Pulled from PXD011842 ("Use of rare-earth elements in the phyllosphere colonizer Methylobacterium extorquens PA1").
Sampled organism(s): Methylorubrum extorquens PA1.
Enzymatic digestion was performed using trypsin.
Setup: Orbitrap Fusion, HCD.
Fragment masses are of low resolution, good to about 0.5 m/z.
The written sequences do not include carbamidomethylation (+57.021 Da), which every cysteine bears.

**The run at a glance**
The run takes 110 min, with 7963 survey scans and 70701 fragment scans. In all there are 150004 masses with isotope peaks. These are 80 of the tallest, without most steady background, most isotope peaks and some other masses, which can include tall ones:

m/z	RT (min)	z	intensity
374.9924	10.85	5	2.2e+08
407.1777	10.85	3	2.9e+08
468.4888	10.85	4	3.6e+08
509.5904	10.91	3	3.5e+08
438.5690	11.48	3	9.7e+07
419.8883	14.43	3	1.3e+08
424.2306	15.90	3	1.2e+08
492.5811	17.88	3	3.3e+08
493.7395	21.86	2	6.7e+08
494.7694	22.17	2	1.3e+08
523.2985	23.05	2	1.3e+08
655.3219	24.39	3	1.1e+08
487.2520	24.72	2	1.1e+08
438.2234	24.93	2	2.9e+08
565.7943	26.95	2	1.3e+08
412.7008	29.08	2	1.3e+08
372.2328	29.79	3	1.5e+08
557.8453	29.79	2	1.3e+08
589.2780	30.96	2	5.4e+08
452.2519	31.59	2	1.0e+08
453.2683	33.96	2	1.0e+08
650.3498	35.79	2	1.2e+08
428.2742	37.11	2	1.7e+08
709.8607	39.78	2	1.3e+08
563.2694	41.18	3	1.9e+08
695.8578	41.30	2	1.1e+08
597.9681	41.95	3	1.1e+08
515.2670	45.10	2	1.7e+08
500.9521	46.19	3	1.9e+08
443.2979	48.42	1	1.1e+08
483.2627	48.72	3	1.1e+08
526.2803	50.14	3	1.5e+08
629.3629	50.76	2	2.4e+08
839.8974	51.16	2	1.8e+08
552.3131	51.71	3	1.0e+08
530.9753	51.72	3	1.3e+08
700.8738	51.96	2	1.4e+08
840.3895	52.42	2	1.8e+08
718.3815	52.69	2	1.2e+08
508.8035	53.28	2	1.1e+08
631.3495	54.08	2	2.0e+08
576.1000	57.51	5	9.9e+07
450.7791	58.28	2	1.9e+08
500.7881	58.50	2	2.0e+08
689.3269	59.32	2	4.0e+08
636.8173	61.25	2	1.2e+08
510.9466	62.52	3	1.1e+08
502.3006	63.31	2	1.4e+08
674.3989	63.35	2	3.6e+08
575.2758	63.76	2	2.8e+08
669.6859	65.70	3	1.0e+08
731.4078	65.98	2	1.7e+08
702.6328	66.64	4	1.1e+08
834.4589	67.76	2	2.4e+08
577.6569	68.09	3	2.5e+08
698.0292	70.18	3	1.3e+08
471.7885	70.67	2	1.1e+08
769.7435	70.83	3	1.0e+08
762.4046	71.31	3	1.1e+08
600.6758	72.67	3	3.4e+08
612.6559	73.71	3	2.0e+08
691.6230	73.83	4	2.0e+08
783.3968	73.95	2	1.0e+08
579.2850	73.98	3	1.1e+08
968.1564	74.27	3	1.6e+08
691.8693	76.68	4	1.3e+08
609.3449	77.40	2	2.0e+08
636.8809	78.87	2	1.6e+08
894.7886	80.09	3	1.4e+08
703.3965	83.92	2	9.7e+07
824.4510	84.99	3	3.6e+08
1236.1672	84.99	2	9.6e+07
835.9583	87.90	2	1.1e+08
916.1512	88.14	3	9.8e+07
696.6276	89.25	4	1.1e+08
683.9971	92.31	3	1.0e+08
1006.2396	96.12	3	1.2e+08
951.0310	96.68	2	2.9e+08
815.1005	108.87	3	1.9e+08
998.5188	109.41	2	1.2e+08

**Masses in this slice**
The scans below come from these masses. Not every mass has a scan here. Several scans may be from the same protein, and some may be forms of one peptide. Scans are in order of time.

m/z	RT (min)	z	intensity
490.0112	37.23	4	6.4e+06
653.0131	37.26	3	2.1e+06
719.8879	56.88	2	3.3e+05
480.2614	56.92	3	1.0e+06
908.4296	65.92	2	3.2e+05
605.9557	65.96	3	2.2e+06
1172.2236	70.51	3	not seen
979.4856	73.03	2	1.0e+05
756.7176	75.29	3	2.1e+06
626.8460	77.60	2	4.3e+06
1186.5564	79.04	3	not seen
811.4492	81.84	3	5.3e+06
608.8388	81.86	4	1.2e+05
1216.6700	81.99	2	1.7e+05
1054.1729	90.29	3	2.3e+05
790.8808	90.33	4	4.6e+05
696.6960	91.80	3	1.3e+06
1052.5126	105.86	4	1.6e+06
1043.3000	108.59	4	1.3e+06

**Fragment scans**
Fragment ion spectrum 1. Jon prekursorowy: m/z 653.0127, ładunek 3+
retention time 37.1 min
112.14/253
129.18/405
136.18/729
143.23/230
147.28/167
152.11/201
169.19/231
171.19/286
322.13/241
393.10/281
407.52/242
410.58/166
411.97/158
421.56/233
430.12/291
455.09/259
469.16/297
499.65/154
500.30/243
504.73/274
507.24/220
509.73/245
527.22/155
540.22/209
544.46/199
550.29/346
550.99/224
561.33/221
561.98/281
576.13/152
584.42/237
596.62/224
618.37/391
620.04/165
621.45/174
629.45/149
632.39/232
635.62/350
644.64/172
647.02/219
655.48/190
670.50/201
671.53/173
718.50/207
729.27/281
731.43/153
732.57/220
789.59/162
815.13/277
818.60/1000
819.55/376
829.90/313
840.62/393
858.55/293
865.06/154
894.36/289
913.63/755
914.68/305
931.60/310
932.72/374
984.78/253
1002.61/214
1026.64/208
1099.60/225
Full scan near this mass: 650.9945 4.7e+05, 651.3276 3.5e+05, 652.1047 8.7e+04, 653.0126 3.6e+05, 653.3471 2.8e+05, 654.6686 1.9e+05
Suggested sequence: VAEKDGGNSPAISLDDIKK (0.99)
From: Transketolase (Mchl_4964, B7KTA9, Methylorubrum extorquens)
Fragment annotation:
147.28  y1
618.37  y5
731.43  y6
818.60  y7
931.60  y8
1002.61  y9
1099.60  y10
550.29  y10 2+
829.90  y16 2+
894.36  y17 2+
171.19  b2
858.55  b9
1026.64  b11
129.18  y1-H2O
913.63  y8-H2O
561.33  b12-H2O 2+
143.23  a2
670.50  b14 2+ or y13-H2O 2+
819.55  y7 13C
914.68  y8-H2O 13C

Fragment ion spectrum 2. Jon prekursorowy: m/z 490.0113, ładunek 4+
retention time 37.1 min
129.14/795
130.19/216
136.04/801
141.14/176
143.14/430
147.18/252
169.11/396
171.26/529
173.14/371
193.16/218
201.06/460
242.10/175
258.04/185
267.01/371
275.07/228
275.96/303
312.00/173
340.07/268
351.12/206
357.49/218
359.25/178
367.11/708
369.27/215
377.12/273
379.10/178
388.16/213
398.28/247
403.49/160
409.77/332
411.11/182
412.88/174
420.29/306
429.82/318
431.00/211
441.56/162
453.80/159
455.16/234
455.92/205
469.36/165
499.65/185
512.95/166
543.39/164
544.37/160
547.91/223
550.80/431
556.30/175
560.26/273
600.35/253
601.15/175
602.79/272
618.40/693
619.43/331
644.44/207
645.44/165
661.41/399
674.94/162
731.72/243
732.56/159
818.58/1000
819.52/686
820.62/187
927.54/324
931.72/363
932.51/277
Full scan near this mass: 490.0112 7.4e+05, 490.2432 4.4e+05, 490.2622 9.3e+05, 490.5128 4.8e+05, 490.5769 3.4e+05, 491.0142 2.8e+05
Same neutral mass as scan 1, in a different charge state and at about the same time. Recurring here: scan 1's b2, y1, y5, y6, y7 and y8.
Suggested sequence: VAEKDGGNSPAISLDDIKK (0.99)
From: Transketolase (Mchl_4964, B7KTA9, Methylorubrum extorquens)
Fragment annotation:
147.18  y1
618.40  y5
731.72  y6
818.58  y7
931.72  y8
550.80  y10 2+
171.26  b2
543.39  b5
600.35  b6
429.82  b9 2+
129.14  y1-H2O
469.36  b10-H2O 2+
143.14  a2
619.43  y5 13C

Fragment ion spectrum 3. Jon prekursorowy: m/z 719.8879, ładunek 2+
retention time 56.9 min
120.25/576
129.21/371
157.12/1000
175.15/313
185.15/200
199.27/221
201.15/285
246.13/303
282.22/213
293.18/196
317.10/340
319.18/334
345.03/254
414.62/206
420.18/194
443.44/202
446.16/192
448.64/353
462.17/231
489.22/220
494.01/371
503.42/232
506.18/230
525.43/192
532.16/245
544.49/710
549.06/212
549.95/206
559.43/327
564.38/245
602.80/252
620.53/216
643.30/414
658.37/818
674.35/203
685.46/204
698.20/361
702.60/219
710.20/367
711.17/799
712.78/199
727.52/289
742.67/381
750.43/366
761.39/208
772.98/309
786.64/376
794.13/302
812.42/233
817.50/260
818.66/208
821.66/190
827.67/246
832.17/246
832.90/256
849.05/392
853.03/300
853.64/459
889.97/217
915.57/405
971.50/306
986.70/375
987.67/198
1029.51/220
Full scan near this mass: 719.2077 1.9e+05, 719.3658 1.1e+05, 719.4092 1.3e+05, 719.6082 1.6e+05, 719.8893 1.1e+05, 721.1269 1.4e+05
Suggested sequence: FGFTAEKVIEAAR (0.99)
From: Transketolase (Mchl_4964, B7KTA9, Methylorubrum extorquens)
Fragment annotation:
175.15  y1
246.13  y2
317.10  y3
446.16  y4
559.43  y5
658.37  y6
786.64  y7
915.57  y8
986.70  y9
494.01  y9 2+
544.49  y10 2+
157.12  y1-H2O
506.18  b5-H2O
711.17  p-H2O 2+
987.67  y9 13C

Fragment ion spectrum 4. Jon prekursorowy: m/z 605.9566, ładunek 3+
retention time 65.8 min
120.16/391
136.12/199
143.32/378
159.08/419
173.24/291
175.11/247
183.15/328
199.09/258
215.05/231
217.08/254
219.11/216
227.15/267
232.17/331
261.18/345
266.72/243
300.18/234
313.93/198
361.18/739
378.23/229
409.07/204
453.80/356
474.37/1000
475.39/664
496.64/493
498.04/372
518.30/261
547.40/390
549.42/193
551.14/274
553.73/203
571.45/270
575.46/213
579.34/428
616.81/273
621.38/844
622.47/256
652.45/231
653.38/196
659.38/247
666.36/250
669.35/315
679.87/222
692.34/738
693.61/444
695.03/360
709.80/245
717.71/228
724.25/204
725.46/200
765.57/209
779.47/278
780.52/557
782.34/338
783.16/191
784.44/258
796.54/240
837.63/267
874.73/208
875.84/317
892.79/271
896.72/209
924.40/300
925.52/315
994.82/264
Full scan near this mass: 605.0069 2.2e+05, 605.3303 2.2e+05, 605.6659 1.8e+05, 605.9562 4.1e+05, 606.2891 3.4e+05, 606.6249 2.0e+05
Suggested sequence: AADAEHAEELSAFLEGR (0.99)
From: Transketolase (Mchl_4964, B7KTA9, Methylorubrum extorquens)
Fragment annotation:
175.11  y1
232.17  y2
361.18  y3
474.37  y4
621.38  y5
692.34  y6
779.47  y7
679.87  y12 2+
496.64  y13 3+
837.63  y15 2+
666.36  b7
924.40  b9
553.73  b11-H2O 2+
453.80  y12 3+ or b9-H2O 2+
120.16  F immonium
622.47  y5 13C

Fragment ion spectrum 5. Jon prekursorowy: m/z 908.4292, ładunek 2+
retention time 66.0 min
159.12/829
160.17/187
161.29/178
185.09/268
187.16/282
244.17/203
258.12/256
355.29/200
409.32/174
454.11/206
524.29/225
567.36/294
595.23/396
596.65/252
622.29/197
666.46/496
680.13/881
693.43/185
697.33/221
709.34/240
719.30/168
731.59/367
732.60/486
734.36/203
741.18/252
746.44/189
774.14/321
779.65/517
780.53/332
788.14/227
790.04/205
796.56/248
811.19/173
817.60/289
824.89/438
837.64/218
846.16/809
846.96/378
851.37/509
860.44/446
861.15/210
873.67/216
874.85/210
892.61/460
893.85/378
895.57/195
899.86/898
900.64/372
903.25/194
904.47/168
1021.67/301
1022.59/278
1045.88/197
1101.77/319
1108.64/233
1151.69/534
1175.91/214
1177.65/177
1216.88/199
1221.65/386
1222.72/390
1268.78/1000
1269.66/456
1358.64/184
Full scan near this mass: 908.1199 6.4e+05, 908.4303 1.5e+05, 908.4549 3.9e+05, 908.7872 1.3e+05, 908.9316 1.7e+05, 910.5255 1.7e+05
Same neutral mass as scan 4, at another charge and at about the same time. Recurring here: scan 4's b7, y7, y12 2+ and y15 2+.
Suggested sequence: AADAEHAEELSAFLEGR (0.99)
From: Transketolase (Mchl_4964, B7KTA9, Methylorubrum extorquens)
Fragment annotation:
779.65  y7
892.61  y8
1021.67  y9
1221.65  y11
1358.64  y12
680.13  y12 2+
837.64  y15 2+
258.12  b3
595.23  b6
666.46  b7
1177.65  b12-H2O
567.36  a6
899.86  p-H2O 2+
780.53  y7 13C

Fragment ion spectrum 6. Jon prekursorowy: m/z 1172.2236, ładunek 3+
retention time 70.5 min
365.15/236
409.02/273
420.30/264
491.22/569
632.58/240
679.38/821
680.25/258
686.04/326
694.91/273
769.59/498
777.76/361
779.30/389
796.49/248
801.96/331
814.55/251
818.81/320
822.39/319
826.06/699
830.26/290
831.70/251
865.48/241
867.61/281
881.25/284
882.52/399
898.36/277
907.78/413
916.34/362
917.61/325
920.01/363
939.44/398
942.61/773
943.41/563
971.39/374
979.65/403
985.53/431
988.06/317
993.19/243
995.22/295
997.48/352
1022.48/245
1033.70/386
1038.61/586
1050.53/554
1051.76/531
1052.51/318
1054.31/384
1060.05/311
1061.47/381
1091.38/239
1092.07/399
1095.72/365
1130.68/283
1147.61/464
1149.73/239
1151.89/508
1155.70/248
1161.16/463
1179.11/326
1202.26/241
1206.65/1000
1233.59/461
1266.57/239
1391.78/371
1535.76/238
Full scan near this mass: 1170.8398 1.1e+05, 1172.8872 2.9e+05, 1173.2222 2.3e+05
Suggested sequence: TPGHPEYHFTTGVETTTGPLGQGVANSVGMAMGGR (0.90)
From: Transketolase (Mchl_4964, B7KTA9, Methylorubrum extorquens)
Fragment annotation:
420.30  y4
491.22  y5
679.38  y7
865.48  y9
979.65  y10
1050.53  y11
1149.73  y12
1206.65  y13
1391.78  y15
830.26  y18 2+
1095.72  y23 2+
1091.38  b21 2+
1233.59  b24 2+
1535.76  b14-H2O
680.25  y7 13C

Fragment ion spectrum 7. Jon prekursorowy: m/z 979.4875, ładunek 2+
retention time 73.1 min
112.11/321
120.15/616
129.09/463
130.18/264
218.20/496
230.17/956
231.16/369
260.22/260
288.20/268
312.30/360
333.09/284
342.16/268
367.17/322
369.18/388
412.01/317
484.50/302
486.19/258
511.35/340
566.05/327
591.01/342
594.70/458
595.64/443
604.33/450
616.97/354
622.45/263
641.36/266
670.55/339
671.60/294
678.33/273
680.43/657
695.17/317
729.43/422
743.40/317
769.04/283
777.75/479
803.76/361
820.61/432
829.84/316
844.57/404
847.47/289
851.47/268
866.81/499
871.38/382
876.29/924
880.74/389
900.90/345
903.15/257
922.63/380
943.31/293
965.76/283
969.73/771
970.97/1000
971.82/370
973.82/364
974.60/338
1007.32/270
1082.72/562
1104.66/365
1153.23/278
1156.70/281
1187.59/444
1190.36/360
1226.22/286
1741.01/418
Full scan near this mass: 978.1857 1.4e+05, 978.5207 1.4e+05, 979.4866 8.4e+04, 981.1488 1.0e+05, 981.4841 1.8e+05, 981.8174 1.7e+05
Suggested sequence: LPEGWDRDIPVFEADAK (0.99)
From: Transketolase (Mchl_4964, B7KTA9, Methylorubrum extorquens)
Fragment annotation:
218.20  y2
333.09  y3
680.43  y6
876.29  y8
1104.66  y10
969.73  b8
1082.72  b9
1741.01  b15
769.04  b13-H2O 2+
312.30  a3
970.97  p-H2O 2+
120.15  F immonium

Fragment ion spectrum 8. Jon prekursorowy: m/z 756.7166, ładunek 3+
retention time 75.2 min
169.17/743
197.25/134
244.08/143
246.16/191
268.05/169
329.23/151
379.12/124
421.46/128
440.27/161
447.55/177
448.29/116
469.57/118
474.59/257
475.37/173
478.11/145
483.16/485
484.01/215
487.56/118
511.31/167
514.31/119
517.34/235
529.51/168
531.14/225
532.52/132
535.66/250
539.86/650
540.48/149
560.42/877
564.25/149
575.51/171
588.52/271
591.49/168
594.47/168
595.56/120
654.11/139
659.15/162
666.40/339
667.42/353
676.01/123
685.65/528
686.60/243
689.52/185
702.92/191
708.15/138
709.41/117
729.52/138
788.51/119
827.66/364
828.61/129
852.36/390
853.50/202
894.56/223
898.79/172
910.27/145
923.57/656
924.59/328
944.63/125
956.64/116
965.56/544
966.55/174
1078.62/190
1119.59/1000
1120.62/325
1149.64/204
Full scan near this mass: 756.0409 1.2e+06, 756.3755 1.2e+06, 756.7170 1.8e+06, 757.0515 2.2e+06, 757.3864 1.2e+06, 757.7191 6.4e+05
Suggested sequence: ANSGHAGAPMALAPVAYTLWNR (0.99)
From: Transketolase (Mchl_4964, B7KTA9, Methylorubrum extorquens)
Fragment annotation:
588.52  y4
689.52  y5
852.36  y6
923.57  y7
1119.59  y9
560.42  y9 2+
666.40  b8
894.56  b10
965.56  b11
483.16  b11 2+
1078.62  b12
539.86  b12 2+
1149.64  b13
575.51  b13 2+
169.17  b2-NH3
853.50  y6 13C
924.59  y7 13C
966.55  b11 13C
1120.62  y9 13C

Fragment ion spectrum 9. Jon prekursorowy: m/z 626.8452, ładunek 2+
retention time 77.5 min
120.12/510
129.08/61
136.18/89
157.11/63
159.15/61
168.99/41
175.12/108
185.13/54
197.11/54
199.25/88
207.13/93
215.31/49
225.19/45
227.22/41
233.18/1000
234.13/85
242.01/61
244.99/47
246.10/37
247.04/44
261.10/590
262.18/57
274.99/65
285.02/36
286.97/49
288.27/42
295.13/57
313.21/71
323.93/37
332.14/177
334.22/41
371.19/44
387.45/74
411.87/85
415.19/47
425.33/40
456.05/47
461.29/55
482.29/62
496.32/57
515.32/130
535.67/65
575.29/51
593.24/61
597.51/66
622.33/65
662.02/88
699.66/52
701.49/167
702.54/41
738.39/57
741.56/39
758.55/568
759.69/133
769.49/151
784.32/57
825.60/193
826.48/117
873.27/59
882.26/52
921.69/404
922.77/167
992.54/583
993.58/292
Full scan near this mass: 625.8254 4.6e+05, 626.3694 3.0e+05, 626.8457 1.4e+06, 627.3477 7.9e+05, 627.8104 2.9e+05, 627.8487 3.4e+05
Suggested sequence: FLAYGWQVLR (0.99)
From: Transketolase (Mchl_4964, B7KTA9, Methylorubrum extorquens)
Fragment annotation:
175.12  y1
288.27  y2
387.45  y3
515.32  y4
701.49  y5
758.55  y6
921.69  y7
461.29  y7 2+
992.54  y8
261.10  b2
332.14  b3
738.39  b6
157.11  y1-H2O
233.18  a2
136.18  Y immonium
159.15  W immonium
702.54  y5 13C
759.69  y6 13C
922.77  y7 13C
993.58  y8 13C

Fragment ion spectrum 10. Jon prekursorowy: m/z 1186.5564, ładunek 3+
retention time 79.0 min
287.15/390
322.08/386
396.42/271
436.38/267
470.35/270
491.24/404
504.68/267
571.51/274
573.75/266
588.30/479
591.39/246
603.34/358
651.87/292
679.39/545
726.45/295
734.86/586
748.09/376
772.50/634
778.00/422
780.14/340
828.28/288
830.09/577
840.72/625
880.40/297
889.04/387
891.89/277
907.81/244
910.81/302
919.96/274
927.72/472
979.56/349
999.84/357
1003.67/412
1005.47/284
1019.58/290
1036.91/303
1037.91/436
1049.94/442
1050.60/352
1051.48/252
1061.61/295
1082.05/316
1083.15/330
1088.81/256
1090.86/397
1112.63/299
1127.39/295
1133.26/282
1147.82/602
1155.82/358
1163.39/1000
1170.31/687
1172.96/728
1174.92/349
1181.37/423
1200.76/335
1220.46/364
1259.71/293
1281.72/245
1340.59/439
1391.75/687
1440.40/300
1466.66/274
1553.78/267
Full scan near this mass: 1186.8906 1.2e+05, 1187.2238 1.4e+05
Suggested sequence: none found

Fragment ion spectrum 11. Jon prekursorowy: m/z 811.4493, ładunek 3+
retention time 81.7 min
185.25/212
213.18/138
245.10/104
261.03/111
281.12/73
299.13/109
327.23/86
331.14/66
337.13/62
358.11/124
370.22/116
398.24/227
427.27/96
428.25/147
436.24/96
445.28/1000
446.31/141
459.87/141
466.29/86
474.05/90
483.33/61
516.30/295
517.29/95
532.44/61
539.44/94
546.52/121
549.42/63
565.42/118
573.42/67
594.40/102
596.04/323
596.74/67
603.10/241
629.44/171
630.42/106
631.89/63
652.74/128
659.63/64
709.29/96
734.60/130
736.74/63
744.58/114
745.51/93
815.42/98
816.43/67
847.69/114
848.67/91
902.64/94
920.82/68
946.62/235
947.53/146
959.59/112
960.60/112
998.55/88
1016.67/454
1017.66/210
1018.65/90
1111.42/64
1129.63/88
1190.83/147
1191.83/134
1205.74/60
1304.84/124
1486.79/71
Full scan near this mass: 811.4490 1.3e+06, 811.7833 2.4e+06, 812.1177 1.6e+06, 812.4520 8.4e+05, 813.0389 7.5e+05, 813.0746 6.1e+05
Suggested sequence: VLNAIAQHVPFLLGGSADLAPSNK (0.99)
From: Transketolase (Mchl_4964, B7KTA9, Methylorubrum extorquens)
Fragment annotation:
445.28  y4
516.30  y5
629.44  y6
815.42  y8
959.59  y10
1016.67  y11
1129.63  y12
1486.79  y15
213.18  b2
327.23  b3
398.24  b4
847.69  b8
946.62  b9
474.05  b9 2+
1190.83  b11
596.04  b11 2+
652.74  b12 2+
709.29  b13 2+
331.14  y3-NH3
427.27  y4-H2O
428.25  y4-NH3
998.55  y11-H2O
185.25  a2
483.33  a5
565.42  y12 2+ or b6-NH3
902.64  b18 2+ or y9
446.31  y4 13C
517.29  y5 13C
947.53  b9 13C
1017.66  y11 13C
1191.83  b11 13C

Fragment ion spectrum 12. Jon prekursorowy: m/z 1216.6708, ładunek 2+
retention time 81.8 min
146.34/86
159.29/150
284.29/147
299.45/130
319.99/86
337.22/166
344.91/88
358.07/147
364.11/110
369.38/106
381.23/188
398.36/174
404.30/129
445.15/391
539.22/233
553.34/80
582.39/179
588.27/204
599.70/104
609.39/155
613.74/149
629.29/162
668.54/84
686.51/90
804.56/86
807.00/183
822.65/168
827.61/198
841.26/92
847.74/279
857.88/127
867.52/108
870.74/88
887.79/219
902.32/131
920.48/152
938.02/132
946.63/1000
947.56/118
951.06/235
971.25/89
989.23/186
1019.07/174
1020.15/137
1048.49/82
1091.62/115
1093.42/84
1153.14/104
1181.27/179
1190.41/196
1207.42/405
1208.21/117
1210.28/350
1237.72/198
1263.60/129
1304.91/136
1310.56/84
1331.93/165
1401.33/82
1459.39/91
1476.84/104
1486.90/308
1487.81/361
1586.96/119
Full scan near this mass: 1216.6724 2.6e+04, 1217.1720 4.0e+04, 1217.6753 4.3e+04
The same neutral mass as scan 11, at another charge and at about the same time. Recurring here: scan 11's b4, b8, b9, y4, y6 and y15.
Suggested sequence: VLNAIAQHVPFLLGGSADLAPSNK (0.90)
From: Transketolase (Mchl_4964, B7KTA9, Methylorubrum extorquens)
Fragment annotation:
445.15  y4
629.29  y6
902.32  y9
1486.90  y15
398.36  b4
582.39  b6
847.74  b8
946.63  b9
381.23  b4-NH3
299.45  a3
1207.42  p-H2O 2+
947.56  b9 13C

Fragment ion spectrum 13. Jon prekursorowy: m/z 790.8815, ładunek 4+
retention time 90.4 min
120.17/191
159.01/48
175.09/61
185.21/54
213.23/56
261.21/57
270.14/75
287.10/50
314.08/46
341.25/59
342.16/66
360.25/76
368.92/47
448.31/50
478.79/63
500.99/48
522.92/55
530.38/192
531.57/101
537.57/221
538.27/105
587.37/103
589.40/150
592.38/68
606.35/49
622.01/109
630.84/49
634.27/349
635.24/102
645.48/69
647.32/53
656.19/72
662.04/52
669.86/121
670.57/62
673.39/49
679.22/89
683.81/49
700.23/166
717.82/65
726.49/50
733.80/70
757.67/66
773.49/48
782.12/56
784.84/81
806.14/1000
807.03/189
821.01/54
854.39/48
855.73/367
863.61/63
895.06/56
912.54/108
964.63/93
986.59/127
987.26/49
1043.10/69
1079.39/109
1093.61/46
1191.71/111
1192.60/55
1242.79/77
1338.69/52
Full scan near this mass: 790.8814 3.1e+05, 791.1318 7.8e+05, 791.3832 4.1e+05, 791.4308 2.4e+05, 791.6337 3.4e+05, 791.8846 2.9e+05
Suggested sequence: RAYGWPEDSEFLVPDGVYDTFADGIGKR (0.99)
From: Transketolase (Mchl_4964, B7KTA9, Methylorubrum extorquens)
Fragment annotation:
175.09  y1
360.25  y3
530.38  y5
645.48  y6
863.61  y8
964.63  y9
1079.39  y10
1242.79  y11
622.01  y11 2+
700.23  y13 2+
757.67  y14 2+
806.14  y15 2+
855.73  y16 2+
1093.61  y20 2+
448.31  b4
634.27  b5
1191.71  b10
1338.69  b11
669.86  b11 2+
726.49  b12 2+
342.16  y3-H2O
587.37  b10-H2O 2+
120.17  F immonium
159.01  W immonium
635.24  b5 13C
1192.60  b10 13C

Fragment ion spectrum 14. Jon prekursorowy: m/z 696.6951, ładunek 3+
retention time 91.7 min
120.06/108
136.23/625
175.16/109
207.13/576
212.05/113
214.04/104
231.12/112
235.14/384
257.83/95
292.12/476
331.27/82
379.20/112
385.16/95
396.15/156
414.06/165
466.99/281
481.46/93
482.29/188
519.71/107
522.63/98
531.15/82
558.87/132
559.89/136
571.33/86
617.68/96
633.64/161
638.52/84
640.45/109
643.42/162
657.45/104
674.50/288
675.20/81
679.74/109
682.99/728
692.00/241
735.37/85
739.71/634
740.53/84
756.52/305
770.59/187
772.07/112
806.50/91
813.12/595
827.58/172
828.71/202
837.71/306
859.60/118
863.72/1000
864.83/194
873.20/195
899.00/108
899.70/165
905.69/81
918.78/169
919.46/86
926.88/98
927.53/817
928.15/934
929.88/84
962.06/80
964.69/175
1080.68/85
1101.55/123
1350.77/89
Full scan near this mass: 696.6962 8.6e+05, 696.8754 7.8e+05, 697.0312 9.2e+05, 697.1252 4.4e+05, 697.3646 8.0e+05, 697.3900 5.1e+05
Suggested sequence: AYGATFLVFADYMRPPIR (0.99)
From: Transketolase (Mchl_4964, B7KTA9, Methylorubrum extorquens)
Fragment annotation:
175.16  y1
385.16  y3
482.29  y4
638.52  y5
466.99  y7 2+
559.89  y9 2+
633.64  y10 2+
682.99  y11 2+
739.71  y12 2+
813.12  y13 2+
863.72  y14 2+
899.00  y15 2+
927.53  y16 2+
235.14  b2
292.12  b3
207.13  a2
120.06  F immonium
136.23  Y immonium

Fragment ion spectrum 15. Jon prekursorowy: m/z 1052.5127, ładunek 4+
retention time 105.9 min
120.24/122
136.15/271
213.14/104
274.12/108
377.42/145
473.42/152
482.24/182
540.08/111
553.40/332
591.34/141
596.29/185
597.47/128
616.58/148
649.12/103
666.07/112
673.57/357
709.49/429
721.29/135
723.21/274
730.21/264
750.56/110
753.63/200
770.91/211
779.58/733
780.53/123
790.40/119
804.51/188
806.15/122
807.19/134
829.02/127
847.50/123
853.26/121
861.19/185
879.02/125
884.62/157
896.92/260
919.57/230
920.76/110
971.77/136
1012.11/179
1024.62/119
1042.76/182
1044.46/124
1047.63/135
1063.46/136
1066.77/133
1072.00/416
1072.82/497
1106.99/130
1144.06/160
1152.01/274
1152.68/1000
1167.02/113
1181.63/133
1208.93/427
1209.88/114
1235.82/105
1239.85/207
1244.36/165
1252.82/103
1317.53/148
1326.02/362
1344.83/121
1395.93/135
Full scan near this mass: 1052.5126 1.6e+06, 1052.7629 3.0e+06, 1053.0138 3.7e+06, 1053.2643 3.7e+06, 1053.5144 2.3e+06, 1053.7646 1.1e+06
Suggested sequence: LNRPDLPLFDYNVYAICSDGDLMEGVSQEAASIAGHLR (0.99)
From: Transketolase (Mchl_4964, B7KTA9, Methylorubrum extorquens)
Fragment annotation:
482.24  y4
553.40  y5
753.63  y7
377.42  y7 2+
1024.62  y10
1152.68  y11
1239.85  y12
1395.93  y14
1072.00  y21 2+
1152.01  y22 2+
1208.93  y23 2+
1244.36  y24 2+
1326.02  y25 2+
596.29  b5
709.49  b6
919.57  b8
1066.77  b9
1181.63  b10
591.34  b10 2+
1344.83  b11
730.21  b12 2+
779.58  b13 2+
861.19  b14 2+
120.24  F immonium
136.15  Y immonium
920.76  b8 13C

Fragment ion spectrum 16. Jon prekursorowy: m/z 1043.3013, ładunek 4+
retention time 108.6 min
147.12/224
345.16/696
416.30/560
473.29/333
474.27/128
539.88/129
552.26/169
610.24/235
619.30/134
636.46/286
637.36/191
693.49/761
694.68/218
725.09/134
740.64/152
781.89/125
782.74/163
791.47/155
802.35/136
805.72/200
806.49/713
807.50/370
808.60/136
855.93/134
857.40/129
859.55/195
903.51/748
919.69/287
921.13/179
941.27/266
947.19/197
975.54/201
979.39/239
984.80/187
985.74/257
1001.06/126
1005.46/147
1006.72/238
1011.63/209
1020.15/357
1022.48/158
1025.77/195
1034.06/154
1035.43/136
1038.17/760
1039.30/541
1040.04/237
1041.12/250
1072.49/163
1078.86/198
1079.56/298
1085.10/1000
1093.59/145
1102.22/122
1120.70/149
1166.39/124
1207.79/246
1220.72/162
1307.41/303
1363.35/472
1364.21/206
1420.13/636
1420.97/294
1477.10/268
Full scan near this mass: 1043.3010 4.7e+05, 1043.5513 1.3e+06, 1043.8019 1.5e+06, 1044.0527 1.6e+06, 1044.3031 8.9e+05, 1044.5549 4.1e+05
Suggested sequence: VADANDTHAIASALETFLQSSDRPTLIIVNSIIGYGAPTK (0.99)
From: Transketolase (Mchl_4964, B7KTA9, Methylorubrum extorquens)
Fragment annotation:
147.12  y1
345.16  y3
416.30  y4
473.29  y5
636.46  y6
693.49  y7
806.49  y8
919.69  y9
1006.72  y10
1120.70  y11
1079.56  b11
740.64  b15 2+
921.13  b18 2+
1072.49  b21 2+
1207.79  b23 2+
805.72  b23 3+
1363.35  b26 2+
1420.13  b27 2+
947.19  b27 3+
619.30  b13 2+ or y6-NH3
984.80  b28 3+ or b19 2+
474.27  y5 13C
694.68  y7 13C
807.50  y8 13C

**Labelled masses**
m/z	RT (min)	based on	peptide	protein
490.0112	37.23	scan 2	VAEKDGGNSPAISLDDIKK	Transketolase (B7KTA9)
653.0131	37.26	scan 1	VAEKDGGNSPAISLDDIKK	Transketolase (B7KTA9)
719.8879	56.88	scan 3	FGFTAEKVIEAAR	Transketolase (B7KTA9)
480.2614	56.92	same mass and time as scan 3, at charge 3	FGFTAEKVIEAAR	Transketolase (B7KTA9)
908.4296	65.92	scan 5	AADAEHAEELSAFLEGR	Transketolase (B7KTA9)
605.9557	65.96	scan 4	AADAEHAEELSAFLEGR	Transketolase (B7KTA9)
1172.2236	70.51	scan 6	TPGHPEYHFTTGVETTTGPLGQGVANSVGMAMGGR	Transketolase (B7KTA9)
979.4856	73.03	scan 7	LPEGWDRDIPVFEADAK	Transketolase (B7KTA9)
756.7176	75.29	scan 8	ANSGHAGAPMALAPVAYTLWNR	Transketolase (B7KTA9)
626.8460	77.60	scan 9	FLAYGWQVLR	Transketolase (B7KTA9)
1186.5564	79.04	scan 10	unknown	-
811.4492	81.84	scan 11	VLNAIAQHVPFLLGGSADLAPSNK	Transketolase (B7KTA9)
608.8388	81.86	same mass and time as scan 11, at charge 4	VLNAIAQHVPFLLGGSADLAPSNK	Transketolase (B7KTA9)
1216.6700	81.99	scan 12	VLNAIAQHVPFLLGGSADLAPSNK	Transketolase (B7KTA9)
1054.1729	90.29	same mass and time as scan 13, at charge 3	RAYGWPEDSEFLVPDGVYDTFADGIGKR	Transketolase (B7KTA9)
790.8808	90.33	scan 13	RAYGWPEDSEFLVPDGVYDTFADGIGKR	Transketolase (B7KTA9)
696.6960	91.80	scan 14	AYGATFLVFADYMRPPIR	Transketolase (B7KTA9)
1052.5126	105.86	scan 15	LNRPDLPLFDYNVYAICSDGDLMEGVSQEAASIAGHLR	Transketolase (B7KTA9)
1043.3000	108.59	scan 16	VADANDTHAIASALETFLQSSDRPTLIIVNSIIGYGAPTK	Transketolase (B7KTA9)

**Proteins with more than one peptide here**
- Scans 1, 2, 3, 4, 5, 6, 7, 8, 9, 11, 12, 13, 14, 15 and 16: 12 peptides of Transketolase (Mchl_4964, B7KTA9, Methylorubrum extorquens). These scans cover residues 34-55, 92-110, 118-152, 158-195, 226-275, 296-323, 340-373, 384-407, 451-468 and 671-683 of its 691 residues.